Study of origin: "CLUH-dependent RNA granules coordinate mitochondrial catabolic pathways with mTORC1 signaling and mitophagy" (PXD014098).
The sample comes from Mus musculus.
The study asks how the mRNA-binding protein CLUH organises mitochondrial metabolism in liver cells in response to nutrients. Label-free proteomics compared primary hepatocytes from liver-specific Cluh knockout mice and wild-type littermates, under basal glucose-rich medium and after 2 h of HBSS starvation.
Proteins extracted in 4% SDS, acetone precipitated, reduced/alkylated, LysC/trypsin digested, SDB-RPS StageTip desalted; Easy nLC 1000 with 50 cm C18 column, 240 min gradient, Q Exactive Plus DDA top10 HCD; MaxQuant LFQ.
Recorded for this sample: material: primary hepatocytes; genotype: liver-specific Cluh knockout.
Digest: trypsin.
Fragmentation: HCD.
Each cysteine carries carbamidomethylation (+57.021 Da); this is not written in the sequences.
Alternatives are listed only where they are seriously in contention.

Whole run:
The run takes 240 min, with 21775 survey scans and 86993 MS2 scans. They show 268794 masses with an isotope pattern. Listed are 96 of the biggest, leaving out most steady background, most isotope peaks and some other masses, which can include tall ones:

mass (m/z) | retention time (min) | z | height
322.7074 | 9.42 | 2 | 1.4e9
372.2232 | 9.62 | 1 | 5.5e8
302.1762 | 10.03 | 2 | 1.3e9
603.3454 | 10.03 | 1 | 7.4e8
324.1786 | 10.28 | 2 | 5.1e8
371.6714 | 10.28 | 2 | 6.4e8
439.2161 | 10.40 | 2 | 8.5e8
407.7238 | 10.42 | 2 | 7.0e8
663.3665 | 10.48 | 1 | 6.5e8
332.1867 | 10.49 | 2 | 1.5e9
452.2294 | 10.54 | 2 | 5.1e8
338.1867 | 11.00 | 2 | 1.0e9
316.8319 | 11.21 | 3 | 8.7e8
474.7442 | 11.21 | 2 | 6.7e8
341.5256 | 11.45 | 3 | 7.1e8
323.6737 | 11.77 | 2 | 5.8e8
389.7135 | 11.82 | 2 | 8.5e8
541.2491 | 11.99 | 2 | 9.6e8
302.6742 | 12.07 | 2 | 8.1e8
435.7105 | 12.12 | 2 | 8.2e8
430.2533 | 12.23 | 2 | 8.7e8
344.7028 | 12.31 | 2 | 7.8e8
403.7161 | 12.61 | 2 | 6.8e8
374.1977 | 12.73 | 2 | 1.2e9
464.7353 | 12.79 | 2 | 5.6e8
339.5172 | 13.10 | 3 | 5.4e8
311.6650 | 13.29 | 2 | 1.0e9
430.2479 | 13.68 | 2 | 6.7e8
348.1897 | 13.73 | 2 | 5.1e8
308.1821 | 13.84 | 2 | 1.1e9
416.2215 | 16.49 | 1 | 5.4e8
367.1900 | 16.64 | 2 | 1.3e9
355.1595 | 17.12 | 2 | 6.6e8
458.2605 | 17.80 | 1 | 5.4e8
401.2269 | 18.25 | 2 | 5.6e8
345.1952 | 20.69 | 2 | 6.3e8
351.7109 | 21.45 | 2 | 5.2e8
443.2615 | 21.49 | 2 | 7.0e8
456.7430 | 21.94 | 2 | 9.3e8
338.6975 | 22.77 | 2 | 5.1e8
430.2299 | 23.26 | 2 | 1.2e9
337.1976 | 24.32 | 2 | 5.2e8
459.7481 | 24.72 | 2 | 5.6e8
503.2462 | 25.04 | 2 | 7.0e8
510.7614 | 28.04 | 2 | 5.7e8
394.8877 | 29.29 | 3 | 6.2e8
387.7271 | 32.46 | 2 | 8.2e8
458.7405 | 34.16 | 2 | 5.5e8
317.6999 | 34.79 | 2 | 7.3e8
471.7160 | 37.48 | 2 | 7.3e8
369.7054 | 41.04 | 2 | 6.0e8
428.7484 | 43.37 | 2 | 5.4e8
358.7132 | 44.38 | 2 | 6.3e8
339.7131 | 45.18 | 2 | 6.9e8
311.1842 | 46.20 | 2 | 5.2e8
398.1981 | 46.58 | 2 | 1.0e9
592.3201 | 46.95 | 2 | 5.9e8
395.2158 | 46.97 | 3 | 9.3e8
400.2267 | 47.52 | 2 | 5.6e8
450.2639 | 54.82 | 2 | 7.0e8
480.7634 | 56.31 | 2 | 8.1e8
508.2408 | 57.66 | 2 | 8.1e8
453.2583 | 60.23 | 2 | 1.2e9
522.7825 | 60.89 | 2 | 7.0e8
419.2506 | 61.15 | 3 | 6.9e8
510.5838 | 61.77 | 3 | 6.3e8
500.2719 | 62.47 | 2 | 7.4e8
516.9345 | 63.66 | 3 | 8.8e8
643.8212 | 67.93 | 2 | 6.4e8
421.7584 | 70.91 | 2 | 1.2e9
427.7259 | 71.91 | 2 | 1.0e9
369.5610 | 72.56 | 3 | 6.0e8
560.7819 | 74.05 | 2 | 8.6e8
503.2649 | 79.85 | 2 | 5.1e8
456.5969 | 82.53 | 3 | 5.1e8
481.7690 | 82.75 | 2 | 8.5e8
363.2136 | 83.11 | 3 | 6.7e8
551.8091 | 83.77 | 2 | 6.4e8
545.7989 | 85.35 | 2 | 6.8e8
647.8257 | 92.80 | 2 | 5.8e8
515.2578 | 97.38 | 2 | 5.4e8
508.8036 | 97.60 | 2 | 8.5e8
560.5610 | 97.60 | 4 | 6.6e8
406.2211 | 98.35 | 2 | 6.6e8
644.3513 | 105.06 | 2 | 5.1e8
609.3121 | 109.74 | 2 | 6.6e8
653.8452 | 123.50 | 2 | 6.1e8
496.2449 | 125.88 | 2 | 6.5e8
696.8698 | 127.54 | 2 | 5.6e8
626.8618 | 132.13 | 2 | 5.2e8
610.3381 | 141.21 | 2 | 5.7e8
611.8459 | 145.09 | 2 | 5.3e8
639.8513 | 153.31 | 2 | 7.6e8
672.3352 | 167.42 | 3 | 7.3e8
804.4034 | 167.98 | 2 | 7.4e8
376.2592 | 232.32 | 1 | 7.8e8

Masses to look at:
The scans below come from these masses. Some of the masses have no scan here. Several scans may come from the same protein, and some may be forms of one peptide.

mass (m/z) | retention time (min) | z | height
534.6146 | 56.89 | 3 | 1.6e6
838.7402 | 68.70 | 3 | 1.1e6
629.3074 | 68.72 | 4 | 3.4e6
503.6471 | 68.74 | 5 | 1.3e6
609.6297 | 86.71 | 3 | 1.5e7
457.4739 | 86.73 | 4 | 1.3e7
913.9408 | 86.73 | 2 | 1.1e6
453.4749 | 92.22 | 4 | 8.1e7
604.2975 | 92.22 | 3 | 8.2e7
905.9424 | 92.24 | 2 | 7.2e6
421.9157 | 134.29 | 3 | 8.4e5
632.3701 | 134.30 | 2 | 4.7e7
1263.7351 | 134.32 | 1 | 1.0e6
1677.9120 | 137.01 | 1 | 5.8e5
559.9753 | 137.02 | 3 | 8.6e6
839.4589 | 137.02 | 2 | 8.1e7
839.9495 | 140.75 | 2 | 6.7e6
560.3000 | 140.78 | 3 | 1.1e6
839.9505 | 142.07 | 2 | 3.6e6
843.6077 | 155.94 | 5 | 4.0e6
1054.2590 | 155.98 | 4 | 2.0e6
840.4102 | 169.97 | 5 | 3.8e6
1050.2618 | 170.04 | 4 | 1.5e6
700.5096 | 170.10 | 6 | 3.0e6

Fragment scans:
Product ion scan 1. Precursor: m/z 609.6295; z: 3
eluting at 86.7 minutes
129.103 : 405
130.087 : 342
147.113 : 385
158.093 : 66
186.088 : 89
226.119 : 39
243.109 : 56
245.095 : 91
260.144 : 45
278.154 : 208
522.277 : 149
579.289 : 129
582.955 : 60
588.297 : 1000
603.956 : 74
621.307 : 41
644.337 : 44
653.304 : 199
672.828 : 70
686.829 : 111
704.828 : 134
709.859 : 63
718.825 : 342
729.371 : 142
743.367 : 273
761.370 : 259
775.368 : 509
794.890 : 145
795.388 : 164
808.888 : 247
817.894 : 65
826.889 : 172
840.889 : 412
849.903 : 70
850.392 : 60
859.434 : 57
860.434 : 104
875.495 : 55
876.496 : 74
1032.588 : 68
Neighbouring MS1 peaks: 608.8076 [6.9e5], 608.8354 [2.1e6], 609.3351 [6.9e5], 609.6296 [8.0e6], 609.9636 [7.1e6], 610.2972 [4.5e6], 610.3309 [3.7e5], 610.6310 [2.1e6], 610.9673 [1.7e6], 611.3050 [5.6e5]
Peaks accounted for: 129.10 is y1-H2O | 130.09 is y1-NH3 | 147.11 is y1 | 260.14 is y2-H2O | 278.15 is y2 | 522.28 is y4 | 588.30 is precursor-CH4SO^3 | 603.96 is precursor-NH3^3 | 653.30 is b10^2 | 718.83 is b11^2 | 775.37 is b12^2 | 840.89 is b13^2
Sequence: M[+15.9949]DNYRIPRENMLMK
Estimated confidence: 0.90
Protein: Peroxisomal acyl-coenzyme A oxidase 1 (Acox1, Q9R0H0)

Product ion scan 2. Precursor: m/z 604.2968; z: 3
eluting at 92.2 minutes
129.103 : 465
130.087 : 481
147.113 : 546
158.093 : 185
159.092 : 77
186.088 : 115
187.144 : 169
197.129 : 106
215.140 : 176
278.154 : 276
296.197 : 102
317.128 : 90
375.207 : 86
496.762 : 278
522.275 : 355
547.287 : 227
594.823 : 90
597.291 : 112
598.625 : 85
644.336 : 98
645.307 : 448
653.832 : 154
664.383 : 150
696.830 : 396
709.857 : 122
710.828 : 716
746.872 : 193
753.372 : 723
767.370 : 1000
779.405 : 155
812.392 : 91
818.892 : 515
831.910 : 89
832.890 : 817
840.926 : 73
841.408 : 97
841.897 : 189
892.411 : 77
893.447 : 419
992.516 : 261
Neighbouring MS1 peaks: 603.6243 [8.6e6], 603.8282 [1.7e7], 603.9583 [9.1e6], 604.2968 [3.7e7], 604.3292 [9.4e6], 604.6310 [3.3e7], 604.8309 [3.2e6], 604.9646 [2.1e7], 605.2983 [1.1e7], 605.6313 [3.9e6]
Compared with scan 1, this peptide measures about 16.00 Da lighter. Recurring here: scan 1's y1, y2 and y4. Moved by the same mass, divided by the ion's charge: that scan's b10^2 to 645.31, b11^2 to 710.83, b12^2 to 767.37, b13^2 to 832.89.
Peaks accounted for: 129.10 is y1-H2O | 130.09 is y1-NH3 | 147.11 is y1 | 278.15 is y2 | 522.28 is y4 | 598.63 is precursor-NH3^3 | 645.31 is b10^2 | 710.83 is b11^2 | 767.37 is b12^2 | 831.91 is y13-NH3^2 | 832.89 is b13^2
Sequence: MDNYRIPRENMLMK
Estimated confidence: 0.90
Protein: Peroxisomal acyl-coenzyme A oxidase 1 (Acox1, Q9R0H0)
Likely also present: LTVNDFVRDK (2+), giving 215.14 is b2 | 664.38 is y5 | 779.41 is y6 | 893.45 is y7 | 992.52 is y8

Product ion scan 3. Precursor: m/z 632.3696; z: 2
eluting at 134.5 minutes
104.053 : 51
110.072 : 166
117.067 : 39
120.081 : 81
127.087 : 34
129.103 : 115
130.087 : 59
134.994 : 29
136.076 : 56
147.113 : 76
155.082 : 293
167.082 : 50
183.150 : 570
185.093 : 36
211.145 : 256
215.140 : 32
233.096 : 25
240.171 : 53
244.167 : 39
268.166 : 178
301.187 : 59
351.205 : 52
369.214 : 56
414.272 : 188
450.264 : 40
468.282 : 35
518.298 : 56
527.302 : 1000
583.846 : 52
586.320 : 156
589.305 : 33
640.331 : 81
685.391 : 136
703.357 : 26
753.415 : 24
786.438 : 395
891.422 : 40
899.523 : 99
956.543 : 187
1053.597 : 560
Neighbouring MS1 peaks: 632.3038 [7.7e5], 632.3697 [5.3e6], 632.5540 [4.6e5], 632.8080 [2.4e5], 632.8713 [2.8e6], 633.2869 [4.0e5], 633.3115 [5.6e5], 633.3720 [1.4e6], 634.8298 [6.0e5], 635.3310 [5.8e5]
Peaks accounted for: 127.09 is int PG-CO | 129.10 is y1-H2O | 130.09 is y1-NH3 | 147.11 is y1 | 155.08 is int PG | 183.15 is a2 | 211.15 is b2 | 215.14 is int IT | 244.17 is y2 | 268.17 is int LPG | 301.19 is y3 | 369.21 is int PGIT | 414.27 is y4 | 450.26 is y9^2 | 468.28 is int PGITV | 518.30 is y11-H2O^2 | 527.30 is y11^2 | 583.85 is y12^2 | 586.32 is y6 | 685.39 is y7 | 786.44 is y8 | 899.52 is y9 | 956.54 is y10 | 1053.60 is y11
Sequence: PLPGITVGDIGPK
Estimated confidence: 0.99
Protein: Peroxisomal acyl-coenzyme A oxidase 1 (Acox1, Q9R0H0) (or a close relative)

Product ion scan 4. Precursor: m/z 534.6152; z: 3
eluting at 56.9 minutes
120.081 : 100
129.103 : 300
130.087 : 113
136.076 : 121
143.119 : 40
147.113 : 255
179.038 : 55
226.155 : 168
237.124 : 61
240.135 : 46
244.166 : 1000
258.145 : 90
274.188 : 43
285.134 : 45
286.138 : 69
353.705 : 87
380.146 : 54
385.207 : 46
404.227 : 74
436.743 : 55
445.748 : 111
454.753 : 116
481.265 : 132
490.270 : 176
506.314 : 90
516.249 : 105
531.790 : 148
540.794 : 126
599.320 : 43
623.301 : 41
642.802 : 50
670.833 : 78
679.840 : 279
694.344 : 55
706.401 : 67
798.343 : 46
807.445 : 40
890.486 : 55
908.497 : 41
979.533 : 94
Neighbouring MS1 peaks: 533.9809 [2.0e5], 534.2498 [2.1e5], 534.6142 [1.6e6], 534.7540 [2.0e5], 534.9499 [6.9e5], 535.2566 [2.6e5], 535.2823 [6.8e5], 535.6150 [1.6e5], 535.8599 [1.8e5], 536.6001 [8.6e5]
Peaks accounted for: 129.10 is y1-H2O | 130.09 is y1-NH3 | 136.08 is immonium Y | 147.11 is y1 | 226.16 is y2-H2O | 244.17 is y2 | 353.71 is b6^2 | 380.15 is int TYD | 404.23 is b7^2 | 445.75 is b8-H2O^2 | 454.75 is b8^2 | 481.27 is b9-H2O^2 | 490.27 is b9^2 | 531.79 is b10-H2O^2 | 540.79 is b10^2 | 623.30 is y5 | 670.83 is b12-H2O^2 | 679.84 is b12^2 | 694.34 is y6 | 706.40 is b6 | 807.45 is b7 | 890.49 is b8-H2O | 908.50 is b8 | 979.53 is b9
Sequence: HLRGLETTATYDPK
Estimated confidence: 0.99
Protein: Peroxisomal acyl-coenzyme A oxidase 1 (Acox1, Q9R0H0)

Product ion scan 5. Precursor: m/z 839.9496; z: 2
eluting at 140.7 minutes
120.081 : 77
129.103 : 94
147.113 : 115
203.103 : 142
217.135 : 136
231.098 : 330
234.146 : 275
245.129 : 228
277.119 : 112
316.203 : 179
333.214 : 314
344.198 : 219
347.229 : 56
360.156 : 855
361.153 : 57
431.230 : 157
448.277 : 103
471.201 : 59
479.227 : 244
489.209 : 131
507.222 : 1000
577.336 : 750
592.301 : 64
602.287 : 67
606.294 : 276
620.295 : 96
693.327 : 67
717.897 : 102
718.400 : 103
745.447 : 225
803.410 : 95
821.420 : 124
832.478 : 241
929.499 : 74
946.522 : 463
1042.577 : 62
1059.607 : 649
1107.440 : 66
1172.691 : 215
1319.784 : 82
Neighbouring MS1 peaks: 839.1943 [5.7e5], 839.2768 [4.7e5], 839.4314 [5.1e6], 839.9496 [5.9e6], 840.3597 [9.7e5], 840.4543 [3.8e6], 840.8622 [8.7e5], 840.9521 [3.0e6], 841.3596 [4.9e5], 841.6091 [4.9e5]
Peaks accounted for: 120.08 is immonium F | 129.10 is y1-H2O | 147.11 is y1 | 203.10 is a2 | 231.10 is b2 | 347.23 is y3 | 448.28 is y4 | 592.30 is a5 | 602.29 is b5-H2O | 620.30 is b5 | 745.45 is y7 | 832.48 is y8 | 929.50 is y9-NH3 | 946.52 is y9 | 1042.58 is y10-NH3 | 1059.61 is y10 | 1172.69 is y11
Sequence: TQ[+0.9840]EFILNSPTVTSIK
Estimated confidence: 0.98
Protein: Peroxisomal acyl-coenzyme A oxidase 1 (Acox1, Q9R0H0)

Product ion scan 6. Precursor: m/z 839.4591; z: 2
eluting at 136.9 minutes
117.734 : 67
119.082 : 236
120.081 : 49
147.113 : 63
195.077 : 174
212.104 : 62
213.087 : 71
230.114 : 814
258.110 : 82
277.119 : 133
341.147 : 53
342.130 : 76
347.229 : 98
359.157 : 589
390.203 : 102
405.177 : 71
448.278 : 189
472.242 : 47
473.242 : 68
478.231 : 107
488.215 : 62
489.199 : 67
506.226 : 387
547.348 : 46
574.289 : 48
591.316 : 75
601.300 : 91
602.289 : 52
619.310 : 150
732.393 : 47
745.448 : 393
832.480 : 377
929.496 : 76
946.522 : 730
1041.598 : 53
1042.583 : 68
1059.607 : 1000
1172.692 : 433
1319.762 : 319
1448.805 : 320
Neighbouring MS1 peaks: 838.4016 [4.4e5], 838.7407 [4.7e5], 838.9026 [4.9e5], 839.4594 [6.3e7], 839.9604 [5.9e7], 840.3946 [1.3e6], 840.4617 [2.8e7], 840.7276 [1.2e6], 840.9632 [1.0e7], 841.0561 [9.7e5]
Against scan 5, the neutral mass is about 0.98 Da lighter. Shared peaks include that scan's y1, y3, y4, y7, y8, y9, y10 and y11. Shifted by that mass: scan 5's b2 to 230.11, b5 to 619.31.
Peaks accounted for: 120.08 is immonium F | 147.11 is y1 | 212.10 is b2-H2O | 213.09 is b2-NH3 | 230.11 is b2 | 258.11 is int QE | 277.12 is int EF | 341.15 is b3-H2O | 342.13 is b3-NH3 | 347.23 is y3 | 359.16 is b3 | 390.20 is int EFI | 405.18 is int QEF | 448.28 is y4 | 478.23 is a4 | 488.22 is b4-H2O | 489.20 is b4-NH3 | 506.23 is b4 | 547.35 is y5 | 591.32 is a5 | 601.30 is b5-H2O | 602.29 is b5-NH3 | 619.31 is b5 | 732.39 is b6 | 745.45 is y7 | 832.48 is y8 | 929.50 is y9-NH3 | 946.52 is y9 | 1041.60 is y10-H2O | 1042.58 is y10-NH3 | 1059.61 is y10 | 1172.69 is y11 | 1319.76 is y12 | 1448.81 is y13
Sequence: TQEFILNSPTVTSIK
Estimated confidence: 0.99
Protein: Peroxisomal acyl-coenzyme A oxidase 1 (Acox1, Q9R0H0)

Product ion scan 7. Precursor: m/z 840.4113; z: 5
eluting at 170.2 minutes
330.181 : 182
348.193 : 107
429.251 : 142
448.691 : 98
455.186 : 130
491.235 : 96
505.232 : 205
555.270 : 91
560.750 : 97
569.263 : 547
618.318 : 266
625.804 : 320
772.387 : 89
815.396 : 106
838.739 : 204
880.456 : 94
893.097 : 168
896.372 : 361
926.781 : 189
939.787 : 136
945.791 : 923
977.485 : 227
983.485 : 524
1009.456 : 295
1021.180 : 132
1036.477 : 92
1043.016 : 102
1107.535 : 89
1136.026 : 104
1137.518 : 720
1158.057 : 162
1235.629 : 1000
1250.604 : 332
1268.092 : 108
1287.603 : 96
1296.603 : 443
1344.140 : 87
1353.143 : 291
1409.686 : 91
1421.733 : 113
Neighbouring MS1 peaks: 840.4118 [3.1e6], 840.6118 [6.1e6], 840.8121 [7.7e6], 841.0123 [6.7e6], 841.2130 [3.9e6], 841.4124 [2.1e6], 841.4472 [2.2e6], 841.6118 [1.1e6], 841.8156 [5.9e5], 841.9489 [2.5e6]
Peaks accounted for: 448.69 is b7^2 | 455.19 is b3 | 505.23 is b8^2 | 560.75 is b9-NH3^2 | 569.26 is b9^2 | 625.80 is b10^2 | 772.39 is y21^3 | 838.74 is y23^3 | 880.46 is y16^2 | 893.10 is y24^3 | 896.37 is b7 | 926.78 is y25^3 | 945.79 is y26^3 | 977.49 is y18^2 | 983.49 is y27^3 | 1009.46 is b8 | 1021.18 is y28^3 | 1043.02 is y19^2 | 1107.54 is y20^2 | 1137.52 is b9 | 1158.06 is y21^2 | 1250.60 is b10
Sequence: WMHPSQELQIIGTYAQTEMGHGTHLRGLETTATYDPK
Estimated confidence: 0.90
Protein: Peroxisomal acyl-coenzyme A oxidase 1 (Acox1, Q9R0H0)

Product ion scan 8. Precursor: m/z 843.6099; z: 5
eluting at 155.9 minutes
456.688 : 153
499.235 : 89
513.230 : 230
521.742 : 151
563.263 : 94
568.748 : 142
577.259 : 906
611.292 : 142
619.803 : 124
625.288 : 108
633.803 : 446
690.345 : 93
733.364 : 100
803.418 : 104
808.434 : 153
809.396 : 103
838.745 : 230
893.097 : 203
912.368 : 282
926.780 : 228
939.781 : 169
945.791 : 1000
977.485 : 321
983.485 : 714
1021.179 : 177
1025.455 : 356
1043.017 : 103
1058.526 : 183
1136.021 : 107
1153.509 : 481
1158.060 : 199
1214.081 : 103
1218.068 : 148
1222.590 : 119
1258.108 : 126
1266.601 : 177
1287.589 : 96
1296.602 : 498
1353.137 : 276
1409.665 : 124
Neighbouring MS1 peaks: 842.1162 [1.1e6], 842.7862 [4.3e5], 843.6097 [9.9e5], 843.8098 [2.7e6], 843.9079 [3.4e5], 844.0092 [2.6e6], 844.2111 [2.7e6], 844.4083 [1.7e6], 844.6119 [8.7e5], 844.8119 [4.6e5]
Against scan 7, the neutral mass is about 15.99 Da heavier. Recurring here: scan 7's y19^2, y21^2, y23^3, y24^3, y25^3, y26^3, y27^3 and y28^3. Moved by the same mass, divided by the ion's charge: that scan's b7 to 912.37, b7^2 to 456.69, b8 to 1025.46, b8^2 to 513.23, b9 to 1153.51.
Peaks accounted for: 456.69 is b7^2 | 513.23 is b8^2 | 568.75 is b9-NH3^2 | 577.26 is b9^2 | 625.29 is b10-NH3^2 | 633.80 is b10^2 | 690.35 is b11^2 | 838.75 is y23^3 | 893.10 is y24^3 | 912.37 is b7 | 926.78 is y25^3 | 945.79 is y26^3 | 977.49 is y18^2 | 983.49 is y27^3 | 1021.18 is y28^3 | 1025.46 is b8 | 1043.02 is y19^2 | 1153.51 is b9 | 1158.06 is y21^2 | 1266.60 is b10 | 1409.67 is y26-NH3^2
Sequence: WM[+15.9949]HPSQELQIIGTYAQTEMGHGTHLRGLETTATYDPK
Estimated confidence: 0.90
Protein: Peroxisomal acyl-coenzyme A oxidase 1 (Acox1, Q9R0H0)

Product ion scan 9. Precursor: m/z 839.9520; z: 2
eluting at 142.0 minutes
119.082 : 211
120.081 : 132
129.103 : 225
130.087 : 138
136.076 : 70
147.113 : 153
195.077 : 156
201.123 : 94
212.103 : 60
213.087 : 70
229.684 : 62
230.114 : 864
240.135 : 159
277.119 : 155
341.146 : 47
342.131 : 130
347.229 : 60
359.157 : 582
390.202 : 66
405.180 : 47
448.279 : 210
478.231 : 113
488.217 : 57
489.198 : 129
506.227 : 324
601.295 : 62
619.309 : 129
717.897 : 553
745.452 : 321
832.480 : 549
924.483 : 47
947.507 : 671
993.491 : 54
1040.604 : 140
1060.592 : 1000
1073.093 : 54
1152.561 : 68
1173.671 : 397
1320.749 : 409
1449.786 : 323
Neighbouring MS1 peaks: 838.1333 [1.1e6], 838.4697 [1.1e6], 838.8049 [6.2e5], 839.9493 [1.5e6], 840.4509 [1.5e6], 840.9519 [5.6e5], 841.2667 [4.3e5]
Same precursor as scan 5. A modification may sit on another residue here, which would move the fragments between the two sites. Recurring here: scan 5's y1, y3, y4, y7 and y8.
Peaks accounted for: 120.08 is immonium F | 129.10 is y1-H2O | 130.09 is y1-NH3 | 147.11 is y1 | 201.12 is int TV | 212.10 is b2-H2O | 213.09 is b2-NH3 | 230.11 is b2 | 277.12 is int EF | 341.15 is b3-H2O | 342.13 is b3-NH3 | 347.23 is y3 | 359.16 is b3 | 390.20 is int EFI | 405.18 is int QEF | 448.28 is y4 | 478.23 is a4 | 488.22 is b4-H2O | 489.20 is b4-NH3 | 506.23 is b4 | 601.30 is b5-H2O | 619.31 is b5 | 745.45 is y7 | 832.48 is y8 | 947.51 is y9 | 1060.59 is y10 | 1173.67 is y11 | 1320.75 is y12 | 1449.79 is y13
Sequence: TQEFILN[+0.9840]SPTVTSIK
Estimated confidence: 0.99
Protein: Peroxisomal acyl-coenzyme A oxidase 1 (Acox1, Q9R0H0)

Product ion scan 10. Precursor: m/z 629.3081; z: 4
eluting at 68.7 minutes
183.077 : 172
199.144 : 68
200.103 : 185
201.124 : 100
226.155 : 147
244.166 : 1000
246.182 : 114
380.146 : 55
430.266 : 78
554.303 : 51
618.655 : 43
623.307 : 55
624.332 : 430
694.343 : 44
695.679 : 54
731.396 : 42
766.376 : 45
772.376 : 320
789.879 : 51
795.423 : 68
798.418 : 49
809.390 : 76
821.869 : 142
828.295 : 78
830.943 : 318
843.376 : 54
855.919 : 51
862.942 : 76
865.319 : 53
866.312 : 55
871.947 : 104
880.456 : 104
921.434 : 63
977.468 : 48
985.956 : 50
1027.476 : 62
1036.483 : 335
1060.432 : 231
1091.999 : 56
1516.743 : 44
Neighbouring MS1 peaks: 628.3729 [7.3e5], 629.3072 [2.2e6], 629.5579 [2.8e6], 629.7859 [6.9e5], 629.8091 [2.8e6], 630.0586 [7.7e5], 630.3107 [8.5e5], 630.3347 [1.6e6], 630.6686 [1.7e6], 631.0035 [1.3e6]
Compared with scan 4, the neutral mass is about 912.38 Da heavier. Recurring here: that scan's y2, y5 and y6.
Peaks accounted for: 183.08 is b2-NH3 | 200.10 is b2 | 226.16 is y2-H2O | 244.17 is y2 | 380.15 is int TYD | 623.31 is y5 | 694.34 is y6 | 695.68 is y19^3 | 772.38 is y21^3 | 871.95 is y16-NH3^2 | 880.46 is y16^2
Sequence: AQTEMGHGTHLRGLETTATYDPK
Estimated confidence: 0.90
Protein: Peroxisomal acyl-coenzyme A oxidase 1 (Acox1, Q9R0H0)

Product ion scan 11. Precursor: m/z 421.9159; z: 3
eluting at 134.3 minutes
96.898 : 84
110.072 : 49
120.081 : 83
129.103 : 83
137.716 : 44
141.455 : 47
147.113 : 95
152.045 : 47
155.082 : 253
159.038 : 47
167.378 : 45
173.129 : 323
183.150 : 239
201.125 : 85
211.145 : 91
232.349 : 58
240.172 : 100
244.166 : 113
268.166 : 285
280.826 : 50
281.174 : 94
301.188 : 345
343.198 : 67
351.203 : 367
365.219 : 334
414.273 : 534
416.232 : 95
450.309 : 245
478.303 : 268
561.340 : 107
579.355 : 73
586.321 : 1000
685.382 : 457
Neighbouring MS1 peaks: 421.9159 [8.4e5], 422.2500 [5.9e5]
Same neutral mass as scan 3, in a different charge state and at about the same time. Recurring here: scan 3's b2, y1, y2, y3, y4 and y6.
Peaks accounted for: 129.10 is y1-H2O | 147.11 is y1 | 155.08 is int PG | 173.13 is int TV-CO | 183.15 is a2 | 201.13 is int TV | 211.15 is b2 | 244.17 is y2 | 268.17 is int LPG | 301.19 is y3 | 343.20 is y7^2 | 365.22 is b4 | 414.27 is y4 | 450.31 is a5 | 478.30 is b5 | 561.34 is b6-H2O | 579.36 is b6 | 586.32 is y6
Sequence: PLPGITVGDIGPK
Estimated confidence: 0.99
Protein: Peroxisomal acyl-coenzyme A oxidase 1 (Acox1, Q9R0H0) (or a close relative)

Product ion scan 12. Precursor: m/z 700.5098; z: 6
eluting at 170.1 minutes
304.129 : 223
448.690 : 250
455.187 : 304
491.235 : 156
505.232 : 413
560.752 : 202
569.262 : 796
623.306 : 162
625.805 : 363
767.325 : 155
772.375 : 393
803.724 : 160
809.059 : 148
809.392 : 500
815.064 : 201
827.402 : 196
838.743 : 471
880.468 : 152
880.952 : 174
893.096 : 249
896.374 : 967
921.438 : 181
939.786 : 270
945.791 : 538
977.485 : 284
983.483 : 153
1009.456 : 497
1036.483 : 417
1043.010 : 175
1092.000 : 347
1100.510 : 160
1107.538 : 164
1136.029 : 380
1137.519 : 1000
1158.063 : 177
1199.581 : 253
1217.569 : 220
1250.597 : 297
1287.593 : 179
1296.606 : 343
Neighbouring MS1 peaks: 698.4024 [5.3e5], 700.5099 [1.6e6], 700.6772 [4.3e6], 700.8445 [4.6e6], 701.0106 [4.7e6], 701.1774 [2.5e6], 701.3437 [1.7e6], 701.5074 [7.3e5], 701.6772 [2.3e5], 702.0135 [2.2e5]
Same neutral mass as scan 7, at another charge and at about the same time. The peaks in common include that scan's y19^2, y20^2, y21^2, y21^3, y23^3, y24^3, y26^3 and y27^3.
Peaks accounted for: 448.69 is b7^2 | 455.19 is b3 | 505.23 is b8^2 | 560.75 is b9-NH3^2 | 569.26 is b9^2 | 623.31 is y5 | 625.81 is b10^2 | 767.33 is b6 | 772.38 is y21^3 | 815.06 is y22^3 | 838.74 is y23^3 | 893.10 is y24^3 | 896.37 is b7 | 945.79 is y26^3 | 977.49 is y18^2 | 983.48 is y27^3 | 1009.46 is b8 | 1043.01 is y19^2 | 1107.54 is y20^2 | 1137.52 is b9 | 1158.06 is y21^2 | 1250.60 is b10
Sequence: WMHPSQELQIIGTYAQTEMGHGTHLRGLETTATYDPK
Estimated confidence: 0.90
Protein: Peroxisomal acyl-coenzyme A oxidase 1 (Acox1, Q9R0H0)

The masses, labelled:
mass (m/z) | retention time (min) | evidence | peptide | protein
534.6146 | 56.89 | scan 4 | HLRGLETTATYDPK | Acox1
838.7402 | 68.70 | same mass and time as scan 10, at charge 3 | AQTEMGHGTHLRGLETTATYDPK | Acox1
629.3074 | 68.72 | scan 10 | AQTEMGHGTHLRGLETTATYDPK | Acox1
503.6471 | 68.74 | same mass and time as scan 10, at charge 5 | AQTEMGHGTHLRGLETTATYDPK | Acox1
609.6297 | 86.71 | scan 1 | M[+15.9949]DNYRIPRENMLMK | Acox1
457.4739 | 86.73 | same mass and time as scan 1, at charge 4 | M[+15.9949]DNYRIPRENMLMK | Acox1
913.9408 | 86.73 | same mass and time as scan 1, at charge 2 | M[+15.9949]DNYRIPRENMLMK | Acox1
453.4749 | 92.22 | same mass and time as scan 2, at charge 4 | MDNYRIPRENMLMK | Acox1
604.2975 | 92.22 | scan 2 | MDNYRIPRENMLMK | Acox1
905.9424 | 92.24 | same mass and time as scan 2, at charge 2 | MDNYRIPRENMLMK | Acox1
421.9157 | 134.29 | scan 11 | PLPGITVGDIGPK | Acox1 (or a close relative)
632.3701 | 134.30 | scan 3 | PLPGITVGDIGPK | Acox1 (or a close relative)
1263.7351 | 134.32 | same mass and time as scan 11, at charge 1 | PLPGITVGDIGPK | Acox1 (or a close relative)
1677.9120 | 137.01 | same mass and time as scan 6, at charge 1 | TQEFILNSPTVTSIK | Acox1
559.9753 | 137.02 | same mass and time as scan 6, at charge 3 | TQEFILNSPTVTSIK | Acox1
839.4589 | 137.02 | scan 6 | TQEFILNSPTVTSIK | Acox1
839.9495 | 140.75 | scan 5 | TQ[+0.9840]EFILNSPTVTSIK | Acox1
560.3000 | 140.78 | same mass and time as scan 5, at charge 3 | TQ[+0.9840]EFILNSPTVTSIK | Acox1
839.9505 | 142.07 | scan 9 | TQEFILN[+0.9840]SPTVTSIK | Acox1
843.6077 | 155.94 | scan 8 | WM[+15.9949]HPSQELQIIGTYAQTEMGHGTHLRGLETTATYDPK | Acox1
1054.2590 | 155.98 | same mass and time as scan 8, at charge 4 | WM[+15.9949]HPSQELQIIGTYAQTEMGHGTHLRGLETTATYDPK | Acox1
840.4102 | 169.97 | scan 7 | WMHPSQELQIIGTYAQTEMGHGTHLRGLETTATYDPK | Acox1
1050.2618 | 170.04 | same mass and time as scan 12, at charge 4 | WMHPSQELQIIGTYAQTEMGHGTHLRGLETTATYDPK | Acox1
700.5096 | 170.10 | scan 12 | WMHPSQELQIIGTYAQTEMGHGTHLRGLETTATYDPK | Acox1

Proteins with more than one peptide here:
- Scans 1, 2, 3, 4, 5, 6, 7, 8, 9, 10, 11 and 12: 6 peptides of Peroxisomal acyl-coenzyme A oxidase 1 (Acox1, Q9R0H0). These scans cover residues 123-174, 217-229 and 242-255 of its 661 residues. 1 of the peptides could also come from a close relative.